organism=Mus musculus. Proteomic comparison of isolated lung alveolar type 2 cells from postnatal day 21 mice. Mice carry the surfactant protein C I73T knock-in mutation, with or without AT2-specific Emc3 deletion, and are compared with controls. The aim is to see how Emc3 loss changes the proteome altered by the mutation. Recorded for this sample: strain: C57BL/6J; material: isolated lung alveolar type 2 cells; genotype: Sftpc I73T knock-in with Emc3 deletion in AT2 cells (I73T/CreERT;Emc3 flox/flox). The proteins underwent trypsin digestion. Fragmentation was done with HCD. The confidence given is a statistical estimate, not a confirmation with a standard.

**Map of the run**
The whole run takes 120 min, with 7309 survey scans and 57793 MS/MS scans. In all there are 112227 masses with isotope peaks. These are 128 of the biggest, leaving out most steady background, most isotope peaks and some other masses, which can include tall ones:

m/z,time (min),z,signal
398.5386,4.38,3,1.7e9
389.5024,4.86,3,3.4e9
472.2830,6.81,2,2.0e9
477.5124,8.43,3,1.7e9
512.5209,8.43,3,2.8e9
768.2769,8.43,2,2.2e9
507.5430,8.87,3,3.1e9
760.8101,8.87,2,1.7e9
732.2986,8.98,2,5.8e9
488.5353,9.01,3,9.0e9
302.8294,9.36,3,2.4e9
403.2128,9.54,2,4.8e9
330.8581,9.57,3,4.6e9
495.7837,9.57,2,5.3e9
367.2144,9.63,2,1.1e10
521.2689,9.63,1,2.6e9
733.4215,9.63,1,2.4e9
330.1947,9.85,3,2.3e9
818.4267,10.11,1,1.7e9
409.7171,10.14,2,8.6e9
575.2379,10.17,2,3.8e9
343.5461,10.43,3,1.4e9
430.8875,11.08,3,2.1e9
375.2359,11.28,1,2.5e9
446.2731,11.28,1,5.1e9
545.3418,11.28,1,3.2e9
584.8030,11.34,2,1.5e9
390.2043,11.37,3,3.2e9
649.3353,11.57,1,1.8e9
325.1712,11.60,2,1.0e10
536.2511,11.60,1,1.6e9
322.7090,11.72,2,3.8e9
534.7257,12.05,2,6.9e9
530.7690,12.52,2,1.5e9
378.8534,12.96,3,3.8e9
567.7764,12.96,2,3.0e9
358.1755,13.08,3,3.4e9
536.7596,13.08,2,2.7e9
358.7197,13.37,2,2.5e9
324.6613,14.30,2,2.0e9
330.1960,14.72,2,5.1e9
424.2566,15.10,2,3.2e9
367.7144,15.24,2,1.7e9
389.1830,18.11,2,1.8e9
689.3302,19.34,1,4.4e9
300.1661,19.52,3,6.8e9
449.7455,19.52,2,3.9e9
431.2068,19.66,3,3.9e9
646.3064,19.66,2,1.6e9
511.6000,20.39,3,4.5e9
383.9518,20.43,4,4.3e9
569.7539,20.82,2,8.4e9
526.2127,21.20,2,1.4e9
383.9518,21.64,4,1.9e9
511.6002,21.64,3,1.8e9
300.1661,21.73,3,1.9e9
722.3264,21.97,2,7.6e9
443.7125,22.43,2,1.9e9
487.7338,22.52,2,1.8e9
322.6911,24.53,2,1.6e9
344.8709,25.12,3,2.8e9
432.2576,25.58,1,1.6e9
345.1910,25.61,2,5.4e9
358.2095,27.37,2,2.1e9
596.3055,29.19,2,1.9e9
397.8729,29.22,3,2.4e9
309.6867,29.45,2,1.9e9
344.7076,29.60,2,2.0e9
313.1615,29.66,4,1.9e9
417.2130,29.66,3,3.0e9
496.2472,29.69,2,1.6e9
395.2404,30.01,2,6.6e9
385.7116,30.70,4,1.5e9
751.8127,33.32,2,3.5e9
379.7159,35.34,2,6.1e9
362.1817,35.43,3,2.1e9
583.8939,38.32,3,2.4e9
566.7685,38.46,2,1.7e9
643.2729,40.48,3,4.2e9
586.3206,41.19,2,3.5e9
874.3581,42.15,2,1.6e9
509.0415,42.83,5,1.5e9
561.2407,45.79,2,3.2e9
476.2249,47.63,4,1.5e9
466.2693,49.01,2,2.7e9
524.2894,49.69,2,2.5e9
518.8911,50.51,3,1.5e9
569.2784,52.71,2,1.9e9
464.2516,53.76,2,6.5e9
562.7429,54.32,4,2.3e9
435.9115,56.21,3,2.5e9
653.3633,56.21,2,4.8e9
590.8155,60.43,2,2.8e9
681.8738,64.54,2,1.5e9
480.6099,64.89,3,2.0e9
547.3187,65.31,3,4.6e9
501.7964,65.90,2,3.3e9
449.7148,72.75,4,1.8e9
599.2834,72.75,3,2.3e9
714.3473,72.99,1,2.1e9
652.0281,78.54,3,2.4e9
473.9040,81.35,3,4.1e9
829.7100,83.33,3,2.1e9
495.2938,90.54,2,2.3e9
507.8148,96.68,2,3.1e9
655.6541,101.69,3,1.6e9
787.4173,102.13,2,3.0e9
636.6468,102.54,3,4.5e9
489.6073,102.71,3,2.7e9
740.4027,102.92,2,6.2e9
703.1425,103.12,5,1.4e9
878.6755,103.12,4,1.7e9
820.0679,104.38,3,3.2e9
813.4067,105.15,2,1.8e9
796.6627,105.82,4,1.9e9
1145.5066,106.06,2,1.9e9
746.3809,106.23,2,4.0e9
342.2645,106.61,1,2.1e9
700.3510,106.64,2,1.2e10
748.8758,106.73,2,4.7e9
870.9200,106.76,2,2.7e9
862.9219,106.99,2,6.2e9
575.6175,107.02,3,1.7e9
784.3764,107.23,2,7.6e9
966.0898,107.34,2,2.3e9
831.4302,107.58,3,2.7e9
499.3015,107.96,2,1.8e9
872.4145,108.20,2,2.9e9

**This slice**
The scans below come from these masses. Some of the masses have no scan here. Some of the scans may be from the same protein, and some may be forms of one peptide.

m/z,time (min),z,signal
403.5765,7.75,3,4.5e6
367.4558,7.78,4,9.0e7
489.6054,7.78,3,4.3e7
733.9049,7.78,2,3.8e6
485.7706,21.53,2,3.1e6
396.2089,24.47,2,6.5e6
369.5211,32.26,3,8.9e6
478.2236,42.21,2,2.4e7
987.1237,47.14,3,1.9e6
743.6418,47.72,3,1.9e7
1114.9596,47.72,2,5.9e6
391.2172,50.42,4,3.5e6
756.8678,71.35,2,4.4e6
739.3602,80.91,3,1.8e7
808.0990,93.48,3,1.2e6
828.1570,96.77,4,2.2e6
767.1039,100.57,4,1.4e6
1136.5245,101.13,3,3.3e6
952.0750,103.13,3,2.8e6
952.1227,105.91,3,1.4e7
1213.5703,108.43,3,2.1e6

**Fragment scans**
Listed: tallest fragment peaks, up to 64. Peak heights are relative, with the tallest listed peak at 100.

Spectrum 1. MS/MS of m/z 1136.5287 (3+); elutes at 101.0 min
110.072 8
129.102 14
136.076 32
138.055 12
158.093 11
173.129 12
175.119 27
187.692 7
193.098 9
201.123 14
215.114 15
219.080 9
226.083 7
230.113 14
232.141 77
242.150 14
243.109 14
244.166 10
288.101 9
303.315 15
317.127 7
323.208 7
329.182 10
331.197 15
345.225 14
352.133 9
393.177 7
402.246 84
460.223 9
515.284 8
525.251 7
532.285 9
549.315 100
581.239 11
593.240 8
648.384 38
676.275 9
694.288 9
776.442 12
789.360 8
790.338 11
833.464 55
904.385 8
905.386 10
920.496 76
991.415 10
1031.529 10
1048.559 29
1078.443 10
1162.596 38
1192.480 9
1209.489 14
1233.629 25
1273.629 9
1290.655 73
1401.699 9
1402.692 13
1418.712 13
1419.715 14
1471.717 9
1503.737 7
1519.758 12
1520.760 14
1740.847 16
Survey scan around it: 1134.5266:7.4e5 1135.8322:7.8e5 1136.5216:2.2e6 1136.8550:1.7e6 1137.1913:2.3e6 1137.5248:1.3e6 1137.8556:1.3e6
Peptide matches:
- LGTDKC[Carbamidomethyl]DNSSMSLQMGYTQGANQSGQVFGLGR: high, 90%
From: Calponin-2 (Cnn2, Q08093)
Fragment matches:
ion	m/z
y1+	175.12
y2+	232.14
y3+	345.23
y4+	402.25
y5+	549.32
y6+	648.38
y7+	776.44
y8+	833.46
y9+	920.50
y10+	1048.56
y11+	1162.60
y12+	1233.63
y13+	1290.66
y14+	1418.71
y15+	1519.76
b5+	515.28
b7+	790.34
b8+	904.39
b9+	991.42
b10+	1078.44
b11+	1209.49
y1-NH3+	158.09
y2-NH3+	215.11
y5-NH3+	532.29
y10-NH3+	1031.53
y13-NH3+	1273.63
y14-NH3+	1401.70
a3+	244.17
SL-CO internal	173.13
SL internal	201.12
SM internal	219.08
TQ internal	230.11
LQ internal	242.15
NQ internal	243.11
QMG internal	317.13
SLQ internal	329.18
MGY internal	352.13
YTQ internal	393.18
MSLQ internal	460.22
Imm-Y	136.08
y14-NH3+ iso1	1402.69
y14+ iso1	1419.72
y15+ iso1	1520.76

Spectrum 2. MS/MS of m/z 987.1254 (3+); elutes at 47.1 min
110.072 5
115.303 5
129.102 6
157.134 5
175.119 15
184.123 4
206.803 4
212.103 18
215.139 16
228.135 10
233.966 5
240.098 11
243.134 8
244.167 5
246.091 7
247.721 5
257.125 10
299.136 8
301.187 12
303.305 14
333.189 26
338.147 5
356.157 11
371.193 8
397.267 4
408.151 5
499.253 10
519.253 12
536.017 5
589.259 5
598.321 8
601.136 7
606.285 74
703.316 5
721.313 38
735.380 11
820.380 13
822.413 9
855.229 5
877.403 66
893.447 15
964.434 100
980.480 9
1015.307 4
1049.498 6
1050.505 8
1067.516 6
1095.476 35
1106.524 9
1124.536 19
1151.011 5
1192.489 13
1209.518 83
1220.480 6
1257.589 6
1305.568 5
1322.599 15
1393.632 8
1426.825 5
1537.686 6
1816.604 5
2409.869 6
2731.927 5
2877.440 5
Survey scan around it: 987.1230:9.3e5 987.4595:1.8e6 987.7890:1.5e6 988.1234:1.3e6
Peptide matches:
- LEQQVHSASSGPNSGSAINMSGVDSGEGTR: very high, 99%
From: Golgin subfamily A member 5 (Golga5, Q9QYE6)
Fragment matches:
ion	m/z
y1+	175.12
y3+	333.19
y5+	519.25
y6+	606.29
y7+	721.31
y8+	820.38
y9+	877.40
y10+	964.43
y11+	1095.48
y12+	1209.52
y13+	1322.60
y14+	1393.63
y16+	1537.69
b2+	243.13
b3+	371.19
b4+	499.25
b5+	598.32
b6+	735.38
b7+	822.41
b8+	893.45
b9+	980.48
b10+	1067.52
b11+	1124.54
y6-NH3+	589.26
y12-NH3+	1192.49
y13-NH3+	1305.57
b10-H2O+	1049.50
b11-H2O+	1106.52
b14-NH3++	703.32
a2+	215.14
PN internal	212.10
QV internal	228.14
NM internal	246.09
QQ internal	257.13
PNS internal	299.14
SGPN internal	356.16
Imm-H	110.07
b10-H2O+ iso1	1050.51

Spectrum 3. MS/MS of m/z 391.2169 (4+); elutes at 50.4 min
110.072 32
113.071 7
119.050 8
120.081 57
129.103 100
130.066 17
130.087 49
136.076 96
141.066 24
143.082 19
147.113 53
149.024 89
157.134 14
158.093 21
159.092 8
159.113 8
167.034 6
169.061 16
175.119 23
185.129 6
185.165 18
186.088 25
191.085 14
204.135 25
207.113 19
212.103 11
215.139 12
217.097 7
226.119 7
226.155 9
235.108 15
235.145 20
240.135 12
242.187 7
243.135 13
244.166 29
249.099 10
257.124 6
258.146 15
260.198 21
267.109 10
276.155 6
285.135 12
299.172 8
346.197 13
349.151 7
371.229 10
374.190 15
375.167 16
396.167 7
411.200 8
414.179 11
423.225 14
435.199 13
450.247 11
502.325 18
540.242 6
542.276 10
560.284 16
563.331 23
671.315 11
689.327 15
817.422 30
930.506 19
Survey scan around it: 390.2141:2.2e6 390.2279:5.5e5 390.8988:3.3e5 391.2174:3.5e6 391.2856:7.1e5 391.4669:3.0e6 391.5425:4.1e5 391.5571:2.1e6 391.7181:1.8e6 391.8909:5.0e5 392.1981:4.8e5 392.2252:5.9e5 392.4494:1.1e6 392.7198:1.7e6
Peptide matches:
- IANAYVIKEHFEK: very high, 99%
From: Regulator of microtubule dynamics protein 1 (Rmdn1, Q9DCV4)
Fragment matches:
ion	m/z
y1+	147.11
y2+	276.16
y3+	423.23
y4+	560.28
y5+	689.33
y6+	817.42
y7+	930.51
b2+	185.13
b3+	299.17
y1-H2O+	129.10
y1-NH3+	130.09
y2-H2O+	258.15
y4-H2O+	542.28
y5-H2O+	671.32
a2+	157.13
ANA internal	257.12
NAY internal	349.15
IKE internal	371.23
EHF-H2O internal	396.17
EHF internal	414.18
Imm-H	110.07
Imm-F	120.08
Imm-Y	136.08

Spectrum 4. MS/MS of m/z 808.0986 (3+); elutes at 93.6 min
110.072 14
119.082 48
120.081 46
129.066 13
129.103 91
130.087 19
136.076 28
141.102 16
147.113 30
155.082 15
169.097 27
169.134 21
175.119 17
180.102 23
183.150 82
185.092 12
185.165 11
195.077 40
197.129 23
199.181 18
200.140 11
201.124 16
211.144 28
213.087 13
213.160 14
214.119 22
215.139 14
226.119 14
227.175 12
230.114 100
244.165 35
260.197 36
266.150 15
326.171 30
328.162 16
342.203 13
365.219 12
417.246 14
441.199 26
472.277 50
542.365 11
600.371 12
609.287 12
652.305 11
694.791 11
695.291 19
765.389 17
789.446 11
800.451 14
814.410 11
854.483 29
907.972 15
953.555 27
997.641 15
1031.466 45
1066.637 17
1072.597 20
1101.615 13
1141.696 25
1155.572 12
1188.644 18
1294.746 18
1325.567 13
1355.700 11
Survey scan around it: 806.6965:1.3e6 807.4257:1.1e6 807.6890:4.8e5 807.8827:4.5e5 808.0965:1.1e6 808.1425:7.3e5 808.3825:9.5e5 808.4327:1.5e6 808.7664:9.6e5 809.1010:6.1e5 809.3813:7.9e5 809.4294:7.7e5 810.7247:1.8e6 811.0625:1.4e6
Peptide matches:
- TQPIPAPVEDSVSSTIEAKPDLK: high, 90%
From: Cytoskeleton-associated protein 5 (Ckap5, A2AGT5)
Fragment matches:
ion	m/z
y1+	147.11
y2+	260.20
y4+	472.28
y5+	600.37
y7+	800.45
y10+	1101.62
y11+	1188.64
y17++	907.97
b2+	230.11
y1-H2O+	129.10
y1-NH3+	130.09
b2-NH3+	213.09
PAP internal	266.15
PVE internal	326.17
PAPV internal	365.22
PVED internal	441.20
PAPVED internal	609.29
Apparently also in the isolation window: RLVGQGATAVLLDVPDSEGEAQAK [z=3] - y4+ 417.25, b9+ 854.48, b10+ 953.56, y10+ 1031.47, b11+ 1066.64, b13+ 1294.75

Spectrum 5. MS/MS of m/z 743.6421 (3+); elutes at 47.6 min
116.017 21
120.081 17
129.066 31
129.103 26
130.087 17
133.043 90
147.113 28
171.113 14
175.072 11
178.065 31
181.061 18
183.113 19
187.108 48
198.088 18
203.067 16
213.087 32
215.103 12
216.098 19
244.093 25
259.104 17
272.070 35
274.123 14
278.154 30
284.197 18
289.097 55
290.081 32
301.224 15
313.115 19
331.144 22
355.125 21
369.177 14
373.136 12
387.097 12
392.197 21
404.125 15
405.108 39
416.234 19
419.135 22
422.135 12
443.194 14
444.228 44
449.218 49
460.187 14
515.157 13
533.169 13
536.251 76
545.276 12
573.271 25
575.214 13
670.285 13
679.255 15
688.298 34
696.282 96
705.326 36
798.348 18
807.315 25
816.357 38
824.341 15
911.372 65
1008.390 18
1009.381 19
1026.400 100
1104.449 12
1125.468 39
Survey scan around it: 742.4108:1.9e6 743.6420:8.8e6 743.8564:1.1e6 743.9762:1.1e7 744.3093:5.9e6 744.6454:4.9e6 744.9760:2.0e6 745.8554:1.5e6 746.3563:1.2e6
Peptide matches:
- LGLC[Carbamidomethyl]EDQC[Carbamidomethyl]QVDSQC[Carbamidomethyl]SGNMK: very high, 99%
From: WAP four-disulfide core domain protein 2 (Wfdc2, Q9DAU7)
Fragment matches:
ion	m/z
y1+	147.11
y2+	278.15
y3+	392.20
y4+	449.22
y5+	536.25
y6+	696.28
y7+	824.34
y8+	911.37
y9+	1026.40
y10+	1125.47
b2+	171.11
b3+	284.20
b4+	444.23
b5+	573.27
b6+	688.30
b7+	816.36
b9+	1104.45
y1-H2O+	129.10
y1-NH3+	130.09
y6-NH3+	679.26
y7-NH3+	807.32
y9-H2O+	1008.39
y9-NH3+	1009.38
b6-H2O+	670.29
b7-H2O+	798.35
a4+	416.23
a5+	545.28
DS-CO internal	175.07
VD-CO internal	187.11
SQ-H2O internal	198.09
DS internal	203.07
VD internal	215.10
SQ internal	216.10
DQ internal	244.09
SGN internal	259.10
C[Carbamidomethyl]E-H2O internal	272.07
LC[Carbamidomethyl] internal	274.12
QC[Carbamidomethyl] internal	289.10
C[Carbamidomethyl]E internal	290.08
GLC[Carbamidomethyl] internal	331.14
EDQ-H2O internal	355.13
EDQ internal	373.14
C[Carbamidomethyl]ED-H2O internal	387.10
DQC[Carbamidomethyl] internal	404.13
C[Carbamidomethyl]ED internal	405.11
C[Carbamidomethyl]SGN internal	419.14
GLC[Carbamidomethyl]E internal	460.19
C[Carbamidomethyl]EDQ internal	533.17
Imm-C(cam)	133.04

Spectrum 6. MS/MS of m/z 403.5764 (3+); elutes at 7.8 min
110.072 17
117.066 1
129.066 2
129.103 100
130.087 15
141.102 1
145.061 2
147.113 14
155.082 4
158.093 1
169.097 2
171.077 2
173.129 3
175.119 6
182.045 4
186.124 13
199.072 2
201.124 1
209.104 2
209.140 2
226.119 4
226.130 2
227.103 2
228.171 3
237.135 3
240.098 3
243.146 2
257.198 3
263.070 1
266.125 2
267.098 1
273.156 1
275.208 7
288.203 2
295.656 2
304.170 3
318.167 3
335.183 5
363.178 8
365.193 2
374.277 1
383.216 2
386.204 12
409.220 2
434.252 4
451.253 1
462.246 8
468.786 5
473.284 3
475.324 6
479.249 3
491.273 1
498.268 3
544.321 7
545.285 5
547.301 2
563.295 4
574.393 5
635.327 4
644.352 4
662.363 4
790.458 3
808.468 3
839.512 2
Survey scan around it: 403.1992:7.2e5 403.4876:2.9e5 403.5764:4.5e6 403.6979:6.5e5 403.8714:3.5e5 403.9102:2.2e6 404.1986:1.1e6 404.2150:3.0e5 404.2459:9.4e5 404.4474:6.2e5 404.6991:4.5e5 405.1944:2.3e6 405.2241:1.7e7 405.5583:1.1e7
Peptide matches:
- SGKPGAHVTVKK: very high, 99%
From: Heterogeneous nuclear ribonucleoproteins A2/B1 (Hnrnpa2b1, O88569)
Fragment matches:
ion	m/z
y1+	147.11
y2+	275.21
y3+	374.28
y4+	475.32
y5+	574.39
y8+	839.51
y9++	468.79
b2+	145.06
b3+	273.16
b6+	498.27
b7+	635.33
b7++	318.17
y1-H2O+	129.10
y1-NH3+	130.09
y2-H2O+	257.20
b5-H2O+	409.22
a2+	117.07
PGA internal	226.12
GAH internal	266.13
PGAH internal	363.18
GAHV internal	365.19
PGAHV internal	462.25
PGAHVT internal	563.30
Imm-H	110.07

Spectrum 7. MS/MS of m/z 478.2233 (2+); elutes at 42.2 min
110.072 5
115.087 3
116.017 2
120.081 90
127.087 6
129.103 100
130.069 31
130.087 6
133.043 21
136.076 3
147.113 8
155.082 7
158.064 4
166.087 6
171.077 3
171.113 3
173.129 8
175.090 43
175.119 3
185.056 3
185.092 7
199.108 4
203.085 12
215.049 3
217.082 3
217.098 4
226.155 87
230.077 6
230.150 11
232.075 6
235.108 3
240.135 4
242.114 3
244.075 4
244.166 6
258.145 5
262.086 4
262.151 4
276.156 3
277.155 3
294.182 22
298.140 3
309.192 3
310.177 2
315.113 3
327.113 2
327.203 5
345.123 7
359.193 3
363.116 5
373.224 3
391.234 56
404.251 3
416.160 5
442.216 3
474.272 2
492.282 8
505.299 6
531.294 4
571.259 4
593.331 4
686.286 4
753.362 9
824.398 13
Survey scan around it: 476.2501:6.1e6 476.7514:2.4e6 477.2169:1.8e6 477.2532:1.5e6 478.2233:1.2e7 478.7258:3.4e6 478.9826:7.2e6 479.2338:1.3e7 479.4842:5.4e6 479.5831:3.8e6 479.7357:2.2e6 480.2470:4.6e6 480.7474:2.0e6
Peptide matches:
- MAC[Carbamidomethyl]TTPKF: very high, 99%
From: WAP four-disulfide core domain protein 2 (Wfdc2, Q9DAU7)
Fragment matches:
ion	m/z
y1+	166.09
y2+	294.18
y3+	391.23
y4+	492.28
y5+	593.33
y6+	753.36
y7+	824.40
b2+	203.09
b3+	363.12
y2-NH3+	277.16
y3-H2O+	373.22
y4-H2O+	474.27
a2+	175.09
TPK-H2O internal	309.19
TPK internal	327.20
Imm-F	120.08
Imm-C(cam)	133.04

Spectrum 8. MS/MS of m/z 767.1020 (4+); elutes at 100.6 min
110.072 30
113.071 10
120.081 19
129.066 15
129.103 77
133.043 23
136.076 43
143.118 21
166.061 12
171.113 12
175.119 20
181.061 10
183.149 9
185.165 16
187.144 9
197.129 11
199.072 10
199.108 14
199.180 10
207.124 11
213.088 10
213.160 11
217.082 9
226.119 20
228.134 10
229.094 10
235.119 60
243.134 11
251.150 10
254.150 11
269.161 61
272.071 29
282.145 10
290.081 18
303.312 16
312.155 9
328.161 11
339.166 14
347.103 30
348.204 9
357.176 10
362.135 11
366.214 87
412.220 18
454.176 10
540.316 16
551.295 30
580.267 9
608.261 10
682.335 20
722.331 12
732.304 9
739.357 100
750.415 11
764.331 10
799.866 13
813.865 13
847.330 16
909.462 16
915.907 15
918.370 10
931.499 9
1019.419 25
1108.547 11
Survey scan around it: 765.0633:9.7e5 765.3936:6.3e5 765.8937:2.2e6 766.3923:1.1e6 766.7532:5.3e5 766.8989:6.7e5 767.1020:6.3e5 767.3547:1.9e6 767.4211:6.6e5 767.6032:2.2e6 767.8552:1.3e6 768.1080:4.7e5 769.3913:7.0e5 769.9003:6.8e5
Peptide matches:
- KSEEEEDATKDTYVIEC[Carbamidomethyl]EGIGMANPHL: high, 90%
From: RNA 3'-terminal phosphate cyclase (RtcA, Q9D7H3)
Fragment matches:
ion	m/z
y2+	269.16
y3+	366.21
y5+	551.30
y6+	682.34
y7+	739.36
y9+	909.46
b6+	732.30
b7+	847.33
b8+	918.37
b9+	1019.42
b15+++	580.27
y2-H2O+	251.15
y3-H2O+	348.20
y7-NH3+	722.33
b2-NH3+	199.11
GIG internal	228.13
C[Carbamidomethyl]EG internal	347.10
EGIG internal	357.18
Imm-H	110.07
Imm-C(cam)	133.04
Imm-Y	136.08

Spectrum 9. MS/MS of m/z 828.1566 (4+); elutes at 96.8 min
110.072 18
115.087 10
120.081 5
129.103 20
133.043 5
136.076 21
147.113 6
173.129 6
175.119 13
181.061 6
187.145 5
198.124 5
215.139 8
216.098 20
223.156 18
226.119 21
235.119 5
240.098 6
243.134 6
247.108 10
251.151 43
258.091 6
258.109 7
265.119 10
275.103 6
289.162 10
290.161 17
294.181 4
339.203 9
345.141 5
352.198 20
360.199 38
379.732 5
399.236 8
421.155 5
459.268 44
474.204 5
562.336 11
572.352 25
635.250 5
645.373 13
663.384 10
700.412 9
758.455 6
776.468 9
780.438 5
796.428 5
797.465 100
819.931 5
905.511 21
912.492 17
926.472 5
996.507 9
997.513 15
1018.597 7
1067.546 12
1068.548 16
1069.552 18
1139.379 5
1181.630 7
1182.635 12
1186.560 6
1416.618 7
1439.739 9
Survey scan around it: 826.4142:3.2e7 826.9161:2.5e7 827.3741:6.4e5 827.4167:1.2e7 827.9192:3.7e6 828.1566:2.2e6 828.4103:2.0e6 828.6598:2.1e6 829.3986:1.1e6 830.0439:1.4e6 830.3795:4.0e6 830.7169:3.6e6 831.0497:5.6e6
Peptide matches:
- HLTPITLELGGKNPC[Carbamidomethyl]YVDDNC[Carbamidomethyl]DPQIVANR: very high, 99%
From: Aldehyde dehydrogenase family 3 member B1 (Aldh3b1, Q80VQ0)
Fragment matches:
ion	m/z
y1+	175.12
y2+	289.16
y3+	360.20
y4+	459.27
y5+	572.35
y6+	700.41
y7+	797.47
y7++	399.24
y8+	912.49
y10+	1186.56
y12+	1416.62
b2+	251.15
b3+	352.20
b5+	562.34
b6+	663.38
b7+	776.47
b8+	905.51
b9+	1018.60
y7-NH3+	780.44
b6-H2O+	645.37
b7-H2O+	758.46
b7-H2O++	379.73
b18-NH3++	996.51
a2+	223.16
LT-CO internal	187.15
PQ-CO internal	198.12
LT internal	215.14
PQ internal	226.12
LE internal	243.13
PC[Carbamidomethyl] internal	258.09
PQI internal	339.20
PC[Carbamidomethyl]Y internal	421.16
PC[Carbamidomethyl]YVD internal	635.25
Imm-H	110.07
Imm-C(cam)	133.04
Imm-Y	136.08

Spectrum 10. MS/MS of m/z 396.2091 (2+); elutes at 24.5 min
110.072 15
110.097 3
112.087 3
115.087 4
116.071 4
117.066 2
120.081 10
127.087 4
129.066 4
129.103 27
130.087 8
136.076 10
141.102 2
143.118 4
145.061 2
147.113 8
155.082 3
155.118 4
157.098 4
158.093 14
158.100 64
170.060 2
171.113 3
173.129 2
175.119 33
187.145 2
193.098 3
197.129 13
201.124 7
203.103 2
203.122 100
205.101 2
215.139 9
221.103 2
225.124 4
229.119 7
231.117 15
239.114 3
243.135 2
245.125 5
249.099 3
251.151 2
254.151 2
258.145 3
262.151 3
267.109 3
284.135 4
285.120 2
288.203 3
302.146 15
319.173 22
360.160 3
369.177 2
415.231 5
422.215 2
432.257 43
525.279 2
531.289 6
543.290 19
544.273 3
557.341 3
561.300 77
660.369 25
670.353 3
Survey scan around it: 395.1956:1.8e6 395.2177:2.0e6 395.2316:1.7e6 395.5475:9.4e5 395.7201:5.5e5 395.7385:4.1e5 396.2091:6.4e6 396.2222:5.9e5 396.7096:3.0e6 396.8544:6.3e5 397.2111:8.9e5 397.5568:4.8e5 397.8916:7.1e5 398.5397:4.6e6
Peptide matches:
- MVEIGSR: very high, 99%
From: Nucleolar transcription factor 1 (Ubtf, P25976)
Fragment matches:
ion	m/z
y1+	175.12
y2+	262.15
y3+	319.17
y4+	432.26
y5+	561.30
y6+	660.37
b2+	231.12
b3+	360.16
y1-NH3+	158.09
y2-NH3+	245.13
y3-NH3+	302.15
y4-NH3+	415.23
y5-H2O+	543.29
y5-NH3+	544.27
a2+	203.12
GS-CO internal	117.07
IG-CO internal	143.12
GS internal	145.06
IG internal	171.11
VE-CO internal	201.12
EI-CO internal	215.14
EI-H2O internal	225.12
VE internal	229.12
EI internal	243.14
IGS internal	258.15
Imm-R-NH3	112.09

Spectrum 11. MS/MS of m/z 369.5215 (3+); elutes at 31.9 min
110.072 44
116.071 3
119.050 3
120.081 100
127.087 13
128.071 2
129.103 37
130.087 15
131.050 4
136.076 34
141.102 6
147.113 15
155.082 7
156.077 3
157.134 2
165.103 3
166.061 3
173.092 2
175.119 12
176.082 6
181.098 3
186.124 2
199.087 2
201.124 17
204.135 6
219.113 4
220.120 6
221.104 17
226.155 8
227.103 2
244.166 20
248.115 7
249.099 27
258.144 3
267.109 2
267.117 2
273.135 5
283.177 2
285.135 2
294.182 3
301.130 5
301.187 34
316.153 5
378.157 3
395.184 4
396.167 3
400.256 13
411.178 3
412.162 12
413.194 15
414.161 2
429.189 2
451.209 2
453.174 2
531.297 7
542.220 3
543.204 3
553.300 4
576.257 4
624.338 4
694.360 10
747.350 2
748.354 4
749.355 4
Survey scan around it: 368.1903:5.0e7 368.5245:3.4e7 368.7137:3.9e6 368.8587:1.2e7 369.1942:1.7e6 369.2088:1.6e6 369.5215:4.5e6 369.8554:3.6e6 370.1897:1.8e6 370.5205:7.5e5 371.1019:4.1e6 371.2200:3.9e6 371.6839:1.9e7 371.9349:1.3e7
Peptide matches:
- FQHYMVGPK: very high, 99%
From: Indolethylamine N-methyltransferase (Inmt, P40936)
Fragment matches:
ion	m/z
y1+	147.11
y2+	244.17
y3+	301.19
y4+	400.26
y5+	531.30
y6+	694.36
b3+	413.19
b4+	576.26
y1-H2O+	129.10
y1-NH3+	130.09
y2-H2O+	226.16
y3-H2O+	283.18
b3-H2O+	395.18
b3-NH3+	396.17
GP-CO internal	127.09
GP internal	155.08
HY-CO internal	273.14
HY internal	301.13
QHY internal	429.19
Imm-H	110.07
Imm-F	120.08
Imm-Y	136.08

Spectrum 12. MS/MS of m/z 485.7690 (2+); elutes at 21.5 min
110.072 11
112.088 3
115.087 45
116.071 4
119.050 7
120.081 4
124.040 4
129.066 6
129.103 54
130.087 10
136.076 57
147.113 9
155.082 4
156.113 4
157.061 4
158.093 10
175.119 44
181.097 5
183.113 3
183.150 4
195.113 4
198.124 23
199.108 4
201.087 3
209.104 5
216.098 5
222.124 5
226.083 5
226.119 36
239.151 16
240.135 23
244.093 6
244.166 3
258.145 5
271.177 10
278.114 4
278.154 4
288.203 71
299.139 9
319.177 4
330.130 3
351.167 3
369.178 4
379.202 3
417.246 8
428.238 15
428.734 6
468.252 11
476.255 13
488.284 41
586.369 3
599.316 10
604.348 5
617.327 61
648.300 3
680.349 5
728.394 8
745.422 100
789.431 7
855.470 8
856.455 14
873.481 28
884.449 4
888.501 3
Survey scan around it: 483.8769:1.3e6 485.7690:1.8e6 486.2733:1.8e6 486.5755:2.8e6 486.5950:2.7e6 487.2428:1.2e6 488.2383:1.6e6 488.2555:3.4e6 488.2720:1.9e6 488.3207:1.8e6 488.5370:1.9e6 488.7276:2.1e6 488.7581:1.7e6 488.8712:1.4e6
Peptide matches:
- PQKEAELR: very high, 99%
From: Calponin-2 (Cnn2, Q08093)
Fragment matches:
ion	m/z
y1+	175.12
y2+	288.20
y3+	417.25
y4+	488.28
y5+	617.33
y6+	745.42
y7+	873.48
b2+	226.12
y1-NH3+	158.09
y2-NH3+	271.18
y5-H2O+	599.32
y6-NH3+	728.39
y7-H2O+	855.47
y7-NH3+	856.46
y7-H2O++	428.24
y7-NH3++	428.73
a2+	198.12
EA internal	201.09
KE-H2O internal	240.14
KE internal	258.15
EAE internal	330.13
Imm-R-NH3	112.09

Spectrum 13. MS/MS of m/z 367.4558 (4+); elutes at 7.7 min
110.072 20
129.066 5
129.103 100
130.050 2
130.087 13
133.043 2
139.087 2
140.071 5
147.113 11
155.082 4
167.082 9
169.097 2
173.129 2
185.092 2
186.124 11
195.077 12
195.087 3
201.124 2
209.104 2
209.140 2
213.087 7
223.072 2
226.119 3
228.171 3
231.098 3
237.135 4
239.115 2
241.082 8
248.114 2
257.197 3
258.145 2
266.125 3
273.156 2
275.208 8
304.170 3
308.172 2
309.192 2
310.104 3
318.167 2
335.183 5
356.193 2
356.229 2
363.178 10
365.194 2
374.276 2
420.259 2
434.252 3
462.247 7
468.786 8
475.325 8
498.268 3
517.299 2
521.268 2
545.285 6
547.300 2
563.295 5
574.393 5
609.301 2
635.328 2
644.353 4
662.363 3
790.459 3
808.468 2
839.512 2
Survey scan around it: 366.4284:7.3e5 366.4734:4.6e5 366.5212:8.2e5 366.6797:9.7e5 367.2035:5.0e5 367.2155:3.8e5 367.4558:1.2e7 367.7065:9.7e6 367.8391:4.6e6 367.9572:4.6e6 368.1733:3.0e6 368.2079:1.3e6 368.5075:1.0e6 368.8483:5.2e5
Compared with scan 6, the neutral mass is about 258.09 Da heavier. The two peak together, so the shorter may have broken off the longer in the ion source. Shared peaks include scan 6's y1+, y2+, y3+, y4+, y5+, y8+ and y9++.
Peptide matches:
- EESGKPGAHVTVKK: very high, 99%
From: Heterogeneous nuclear ribonucleoproteins A2/B1 (Hnrnpa2b1, O88569)
Fragment matches:
ion	m/z
y1+	147.11
y2+	275.21
y3+	374.28
y4+	475.33
y5+	574.39
y6++	356.23
y8+	839.51
y8++	420.26
y9++	468.79
b5++	266.13
y1-H2O+	129.10
y1-NH3+	130.09
y2-H2O+	257.20
b2-H2O+	241.08
a2+	231.10
PGA internal	226.12
SGK internal	273.16
AHV internal	308.17
PGAH internal	363.18
GAHV internal	365.19
PGAHV internal	462.25
PGAHVT internal	563.30
Imm-H	110.07

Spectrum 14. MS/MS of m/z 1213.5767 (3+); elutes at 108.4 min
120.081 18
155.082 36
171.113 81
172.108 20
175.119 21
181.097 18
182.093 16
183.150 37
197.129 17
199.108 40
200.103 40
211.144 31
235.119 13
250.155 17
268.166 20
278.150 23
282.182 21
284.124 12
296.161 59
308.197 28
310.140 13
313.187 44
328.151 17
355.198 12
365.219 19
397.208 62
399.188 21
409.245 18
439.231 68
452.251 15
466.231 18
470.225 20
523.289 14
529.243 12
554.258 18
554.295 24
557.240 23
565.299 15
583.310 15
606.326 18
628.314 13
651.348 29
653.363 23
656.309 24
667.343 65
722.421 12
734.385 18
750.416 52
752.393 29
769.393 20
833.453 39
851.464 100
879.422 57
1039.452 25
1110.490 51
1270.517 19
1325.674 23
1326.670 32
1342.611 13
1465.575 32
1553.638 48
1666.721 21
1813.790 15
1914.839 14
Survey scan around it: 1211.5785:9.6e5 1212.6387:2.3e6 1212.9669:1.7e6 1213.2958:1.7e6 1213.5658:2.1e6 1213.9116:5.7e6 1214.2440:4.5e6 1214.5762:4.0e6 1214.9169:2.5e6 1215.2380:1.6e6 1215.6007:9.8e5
Peptide matches: unknown

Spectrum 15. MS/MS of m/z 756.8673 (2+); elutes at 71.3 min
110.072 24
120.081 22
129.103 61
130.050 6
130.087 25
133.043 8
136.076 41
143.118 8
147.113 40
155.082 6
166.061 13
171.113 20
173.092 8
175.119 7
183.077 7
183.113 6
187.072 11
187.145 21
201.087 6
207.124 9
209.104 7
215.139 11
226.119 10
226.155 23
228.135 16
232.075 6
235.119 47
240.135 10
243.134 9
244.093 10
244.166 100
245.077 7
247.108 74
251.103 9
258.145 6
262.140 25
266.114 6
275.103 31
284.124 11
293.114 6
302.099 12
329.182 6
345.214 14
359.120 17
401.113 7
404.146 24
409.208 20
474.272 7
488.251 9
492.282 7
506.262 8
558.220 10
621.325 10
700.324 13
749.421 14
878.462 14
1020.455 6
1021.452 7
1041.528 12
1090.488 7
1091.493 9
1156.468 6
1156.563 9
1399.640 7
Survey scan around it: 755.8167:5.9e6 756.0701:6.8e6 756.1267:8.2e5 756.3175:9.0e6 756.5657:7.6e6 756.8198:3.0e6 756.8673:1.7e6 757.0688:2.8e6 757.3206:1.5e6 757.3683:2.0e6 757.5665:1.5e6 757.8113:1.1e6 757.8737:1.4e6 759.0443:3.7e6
Peptide matches:
- IGGEDYEKEFTPK: very high, 99%
From: Indolethylamine N-methyltransferase (Inmt, P40936)
Fragment matches:
ion	m/z
y1+	147.11
y2+	244.17
y3+	345.21
y4+	492.28
y5+	621.33
y6+	749.42
y7+	878.46
y8+	1041.53
y9+	1156.56
y12+	1399.64
y12++	700.32
b2+	171.11
b3+	228.14
b9+	1021.45
y1-H2O+	129.10
y1-NH3+	130.09
y2-H2O+	226.16
y4-H2O+	474.27
a2+	143.12
GGE internal	244.09
GED internal	302.10
GGED internal	359.12
KEFT internal	506.26
Imm-F	120.08
Imm-Y	136.08

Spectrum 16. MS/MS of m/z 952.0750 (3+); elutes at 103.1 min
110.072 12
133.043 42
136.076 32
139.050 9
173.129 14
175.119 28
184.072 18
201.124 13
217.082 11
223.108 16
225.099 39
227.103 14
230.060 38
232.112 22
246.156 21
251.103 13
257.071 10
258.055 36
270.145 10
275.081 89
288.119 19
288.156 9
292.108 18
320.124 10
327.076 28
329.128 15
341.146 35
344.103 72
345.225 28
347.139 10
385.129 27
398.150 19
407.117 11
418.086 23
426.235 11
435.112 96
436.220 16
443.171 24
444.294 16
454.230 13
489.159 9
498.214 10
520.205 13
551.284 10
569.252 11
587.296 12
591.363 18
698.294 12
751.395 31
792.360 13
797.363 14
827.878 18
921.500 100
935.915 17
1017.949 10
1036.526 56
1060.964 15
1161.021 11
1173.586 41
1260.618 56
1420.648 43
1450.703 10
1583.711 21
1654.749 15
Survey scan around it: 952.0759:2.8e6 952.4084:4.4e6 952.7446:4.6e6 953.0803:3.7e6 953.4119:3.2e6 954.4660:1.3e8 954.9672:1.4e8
Peptide matches:
- C[Carbamidomethyl]NC[Carbamidomethyl]VSLSYSEAYC[Carbamidomethyl]SHDGLC[Carbamidomethyl]FVVAR: very high, 99%
From: Indolethylamine N-methyltransferase (Inmt, P40936)
Fragment matches:
ion	m/z
y1+	175.12
y2+	246.16
y3+	345.23
y4+	444.29
y5+	591.36
y6+	751.40
y8+	921.50
y9+	1036.53
y10+	1173.59
y10++	587.30
y11+	1260.62
y12+	1420.65
y13+	1583.71
y13++	792.36
y14+	1654.75
y14++	827.88
y16++	935.92
y18++	1060.96
y20++	1161.02
b2+	275.08
b3+	435.11
b2-H2O+	257.07
b2-NH3+	258.06
b3-NH3+	418.09
a1+	133.04
a3+	407.12
SL-CO internal	173.13
SL internal	201.12
SE internal	217.08
SY-CO internal	223.11
SH internal	225.10
SY internal	251.10
SLS-H2O internal	270.15
SEA internal	288.12
SLS internal	288.16
C[Carbamidomethyl]VS-H2O internal	329.13
C[Carbamidomethyl]VS internal	347.14
C[Carbamidomethyl]SH internal	385.13
Imm-H	110.07
Imm-Y	136.08

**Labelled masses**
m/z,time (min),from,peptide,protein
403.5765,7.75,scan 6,SGKPGAHVTVKK,Hnrnpa2b1
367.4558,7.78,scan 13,EESGKPGAHVTVKK,Hnrnpa2b1
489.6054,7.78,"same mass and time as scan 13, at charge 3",EESGKPGAHVTVKK,Hnrnpa2b1
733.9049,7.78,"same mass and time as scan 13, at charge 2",EESGKPGAHVTVKK,Hnrnpa2b1
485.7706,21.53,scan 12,PQKEAELR,Cnn2
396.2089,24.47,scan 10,MVEIGSR,Ubtf
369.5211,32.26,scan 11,FQHYMVGPK,Inmt
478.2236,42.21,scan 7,MAC[Carbamidomethyl]TTPKF,Wfdc2
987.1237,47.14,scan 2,LEQQVHSASSGPNSGSAINMSGVDSGEGTR,Golga5
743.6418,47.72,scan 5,LGLC[Carbamidomethyl]EDQC[Carbamidomethyl]QVDSQC[Carbamidomethyl]SGNMK,Wfdc2
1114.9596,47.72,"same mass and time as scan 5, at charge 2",LGLC[Carbamidomethyl]EDQC[Carbamidomethyl]QVDSQC[Carbamidomethyl]SGNMK,Wfdc2
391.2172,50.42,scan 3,IANAYVIKEHFEK,Rmdn1
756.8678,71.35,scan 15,IGGEDYEKEFTPK,Inmt
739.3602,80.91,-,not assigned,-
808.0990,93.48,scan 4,TQPIPAPVEDSVSSTIEAKPDLK,Ckap5
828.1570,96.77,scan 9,HLTPITLELGGKNPC[Carbamidomethyl]YVDDNC[Carbamidomethyl]DPQIVANR,Aldh3b1
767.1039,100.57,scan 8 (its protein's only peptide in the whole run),KSEEEEDATKDTYVIEC[Carbamidomethyl]EGIGMANPHL,RtcA (rests on one peptide)
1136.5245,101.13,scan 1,LGTDKC[Carbamidomethyl]DNSSMSLQMGYTQGANQSGQVFGLGR,Cnn2
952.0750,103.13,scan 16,C[Carbamidomethyl]NC[Carbamidomethyl]VSLSYSEAYC[Carbamidomethyl]SHDGLC[Carbamidomethyl]FVVAR,Inmt
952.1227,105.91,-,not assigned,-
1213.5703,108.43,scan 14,not assigned,-

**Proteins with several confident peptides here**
- Scans 1 and 12: 2 peptides of Calponin-2 (Cnn2, Q08093). These scans cover residues 28-35 and 235-266 of its 305 residues.
- Scans 5 and 7: 2 peptides of WAP four-disulfide core domain protein 2 (Wfdc2, Q9DAU7). These scans cover residues 140-158 and 167-174 of its 174 residues.
- Scans 6 and 13: 2 peptides of Heterogeneous nuclear ribonucleoproteins A2/B1 (Hnrnpa2b1, O88569). These scans cover residues 100-113 of its 353 residues.
- Scans 11, 15 and 16: 3 peptides of Indolethylamine N-methyltransferase (Inmt, P40936). These scans cover residues 7-19, 202-210 and 236-259 of its 264 residues.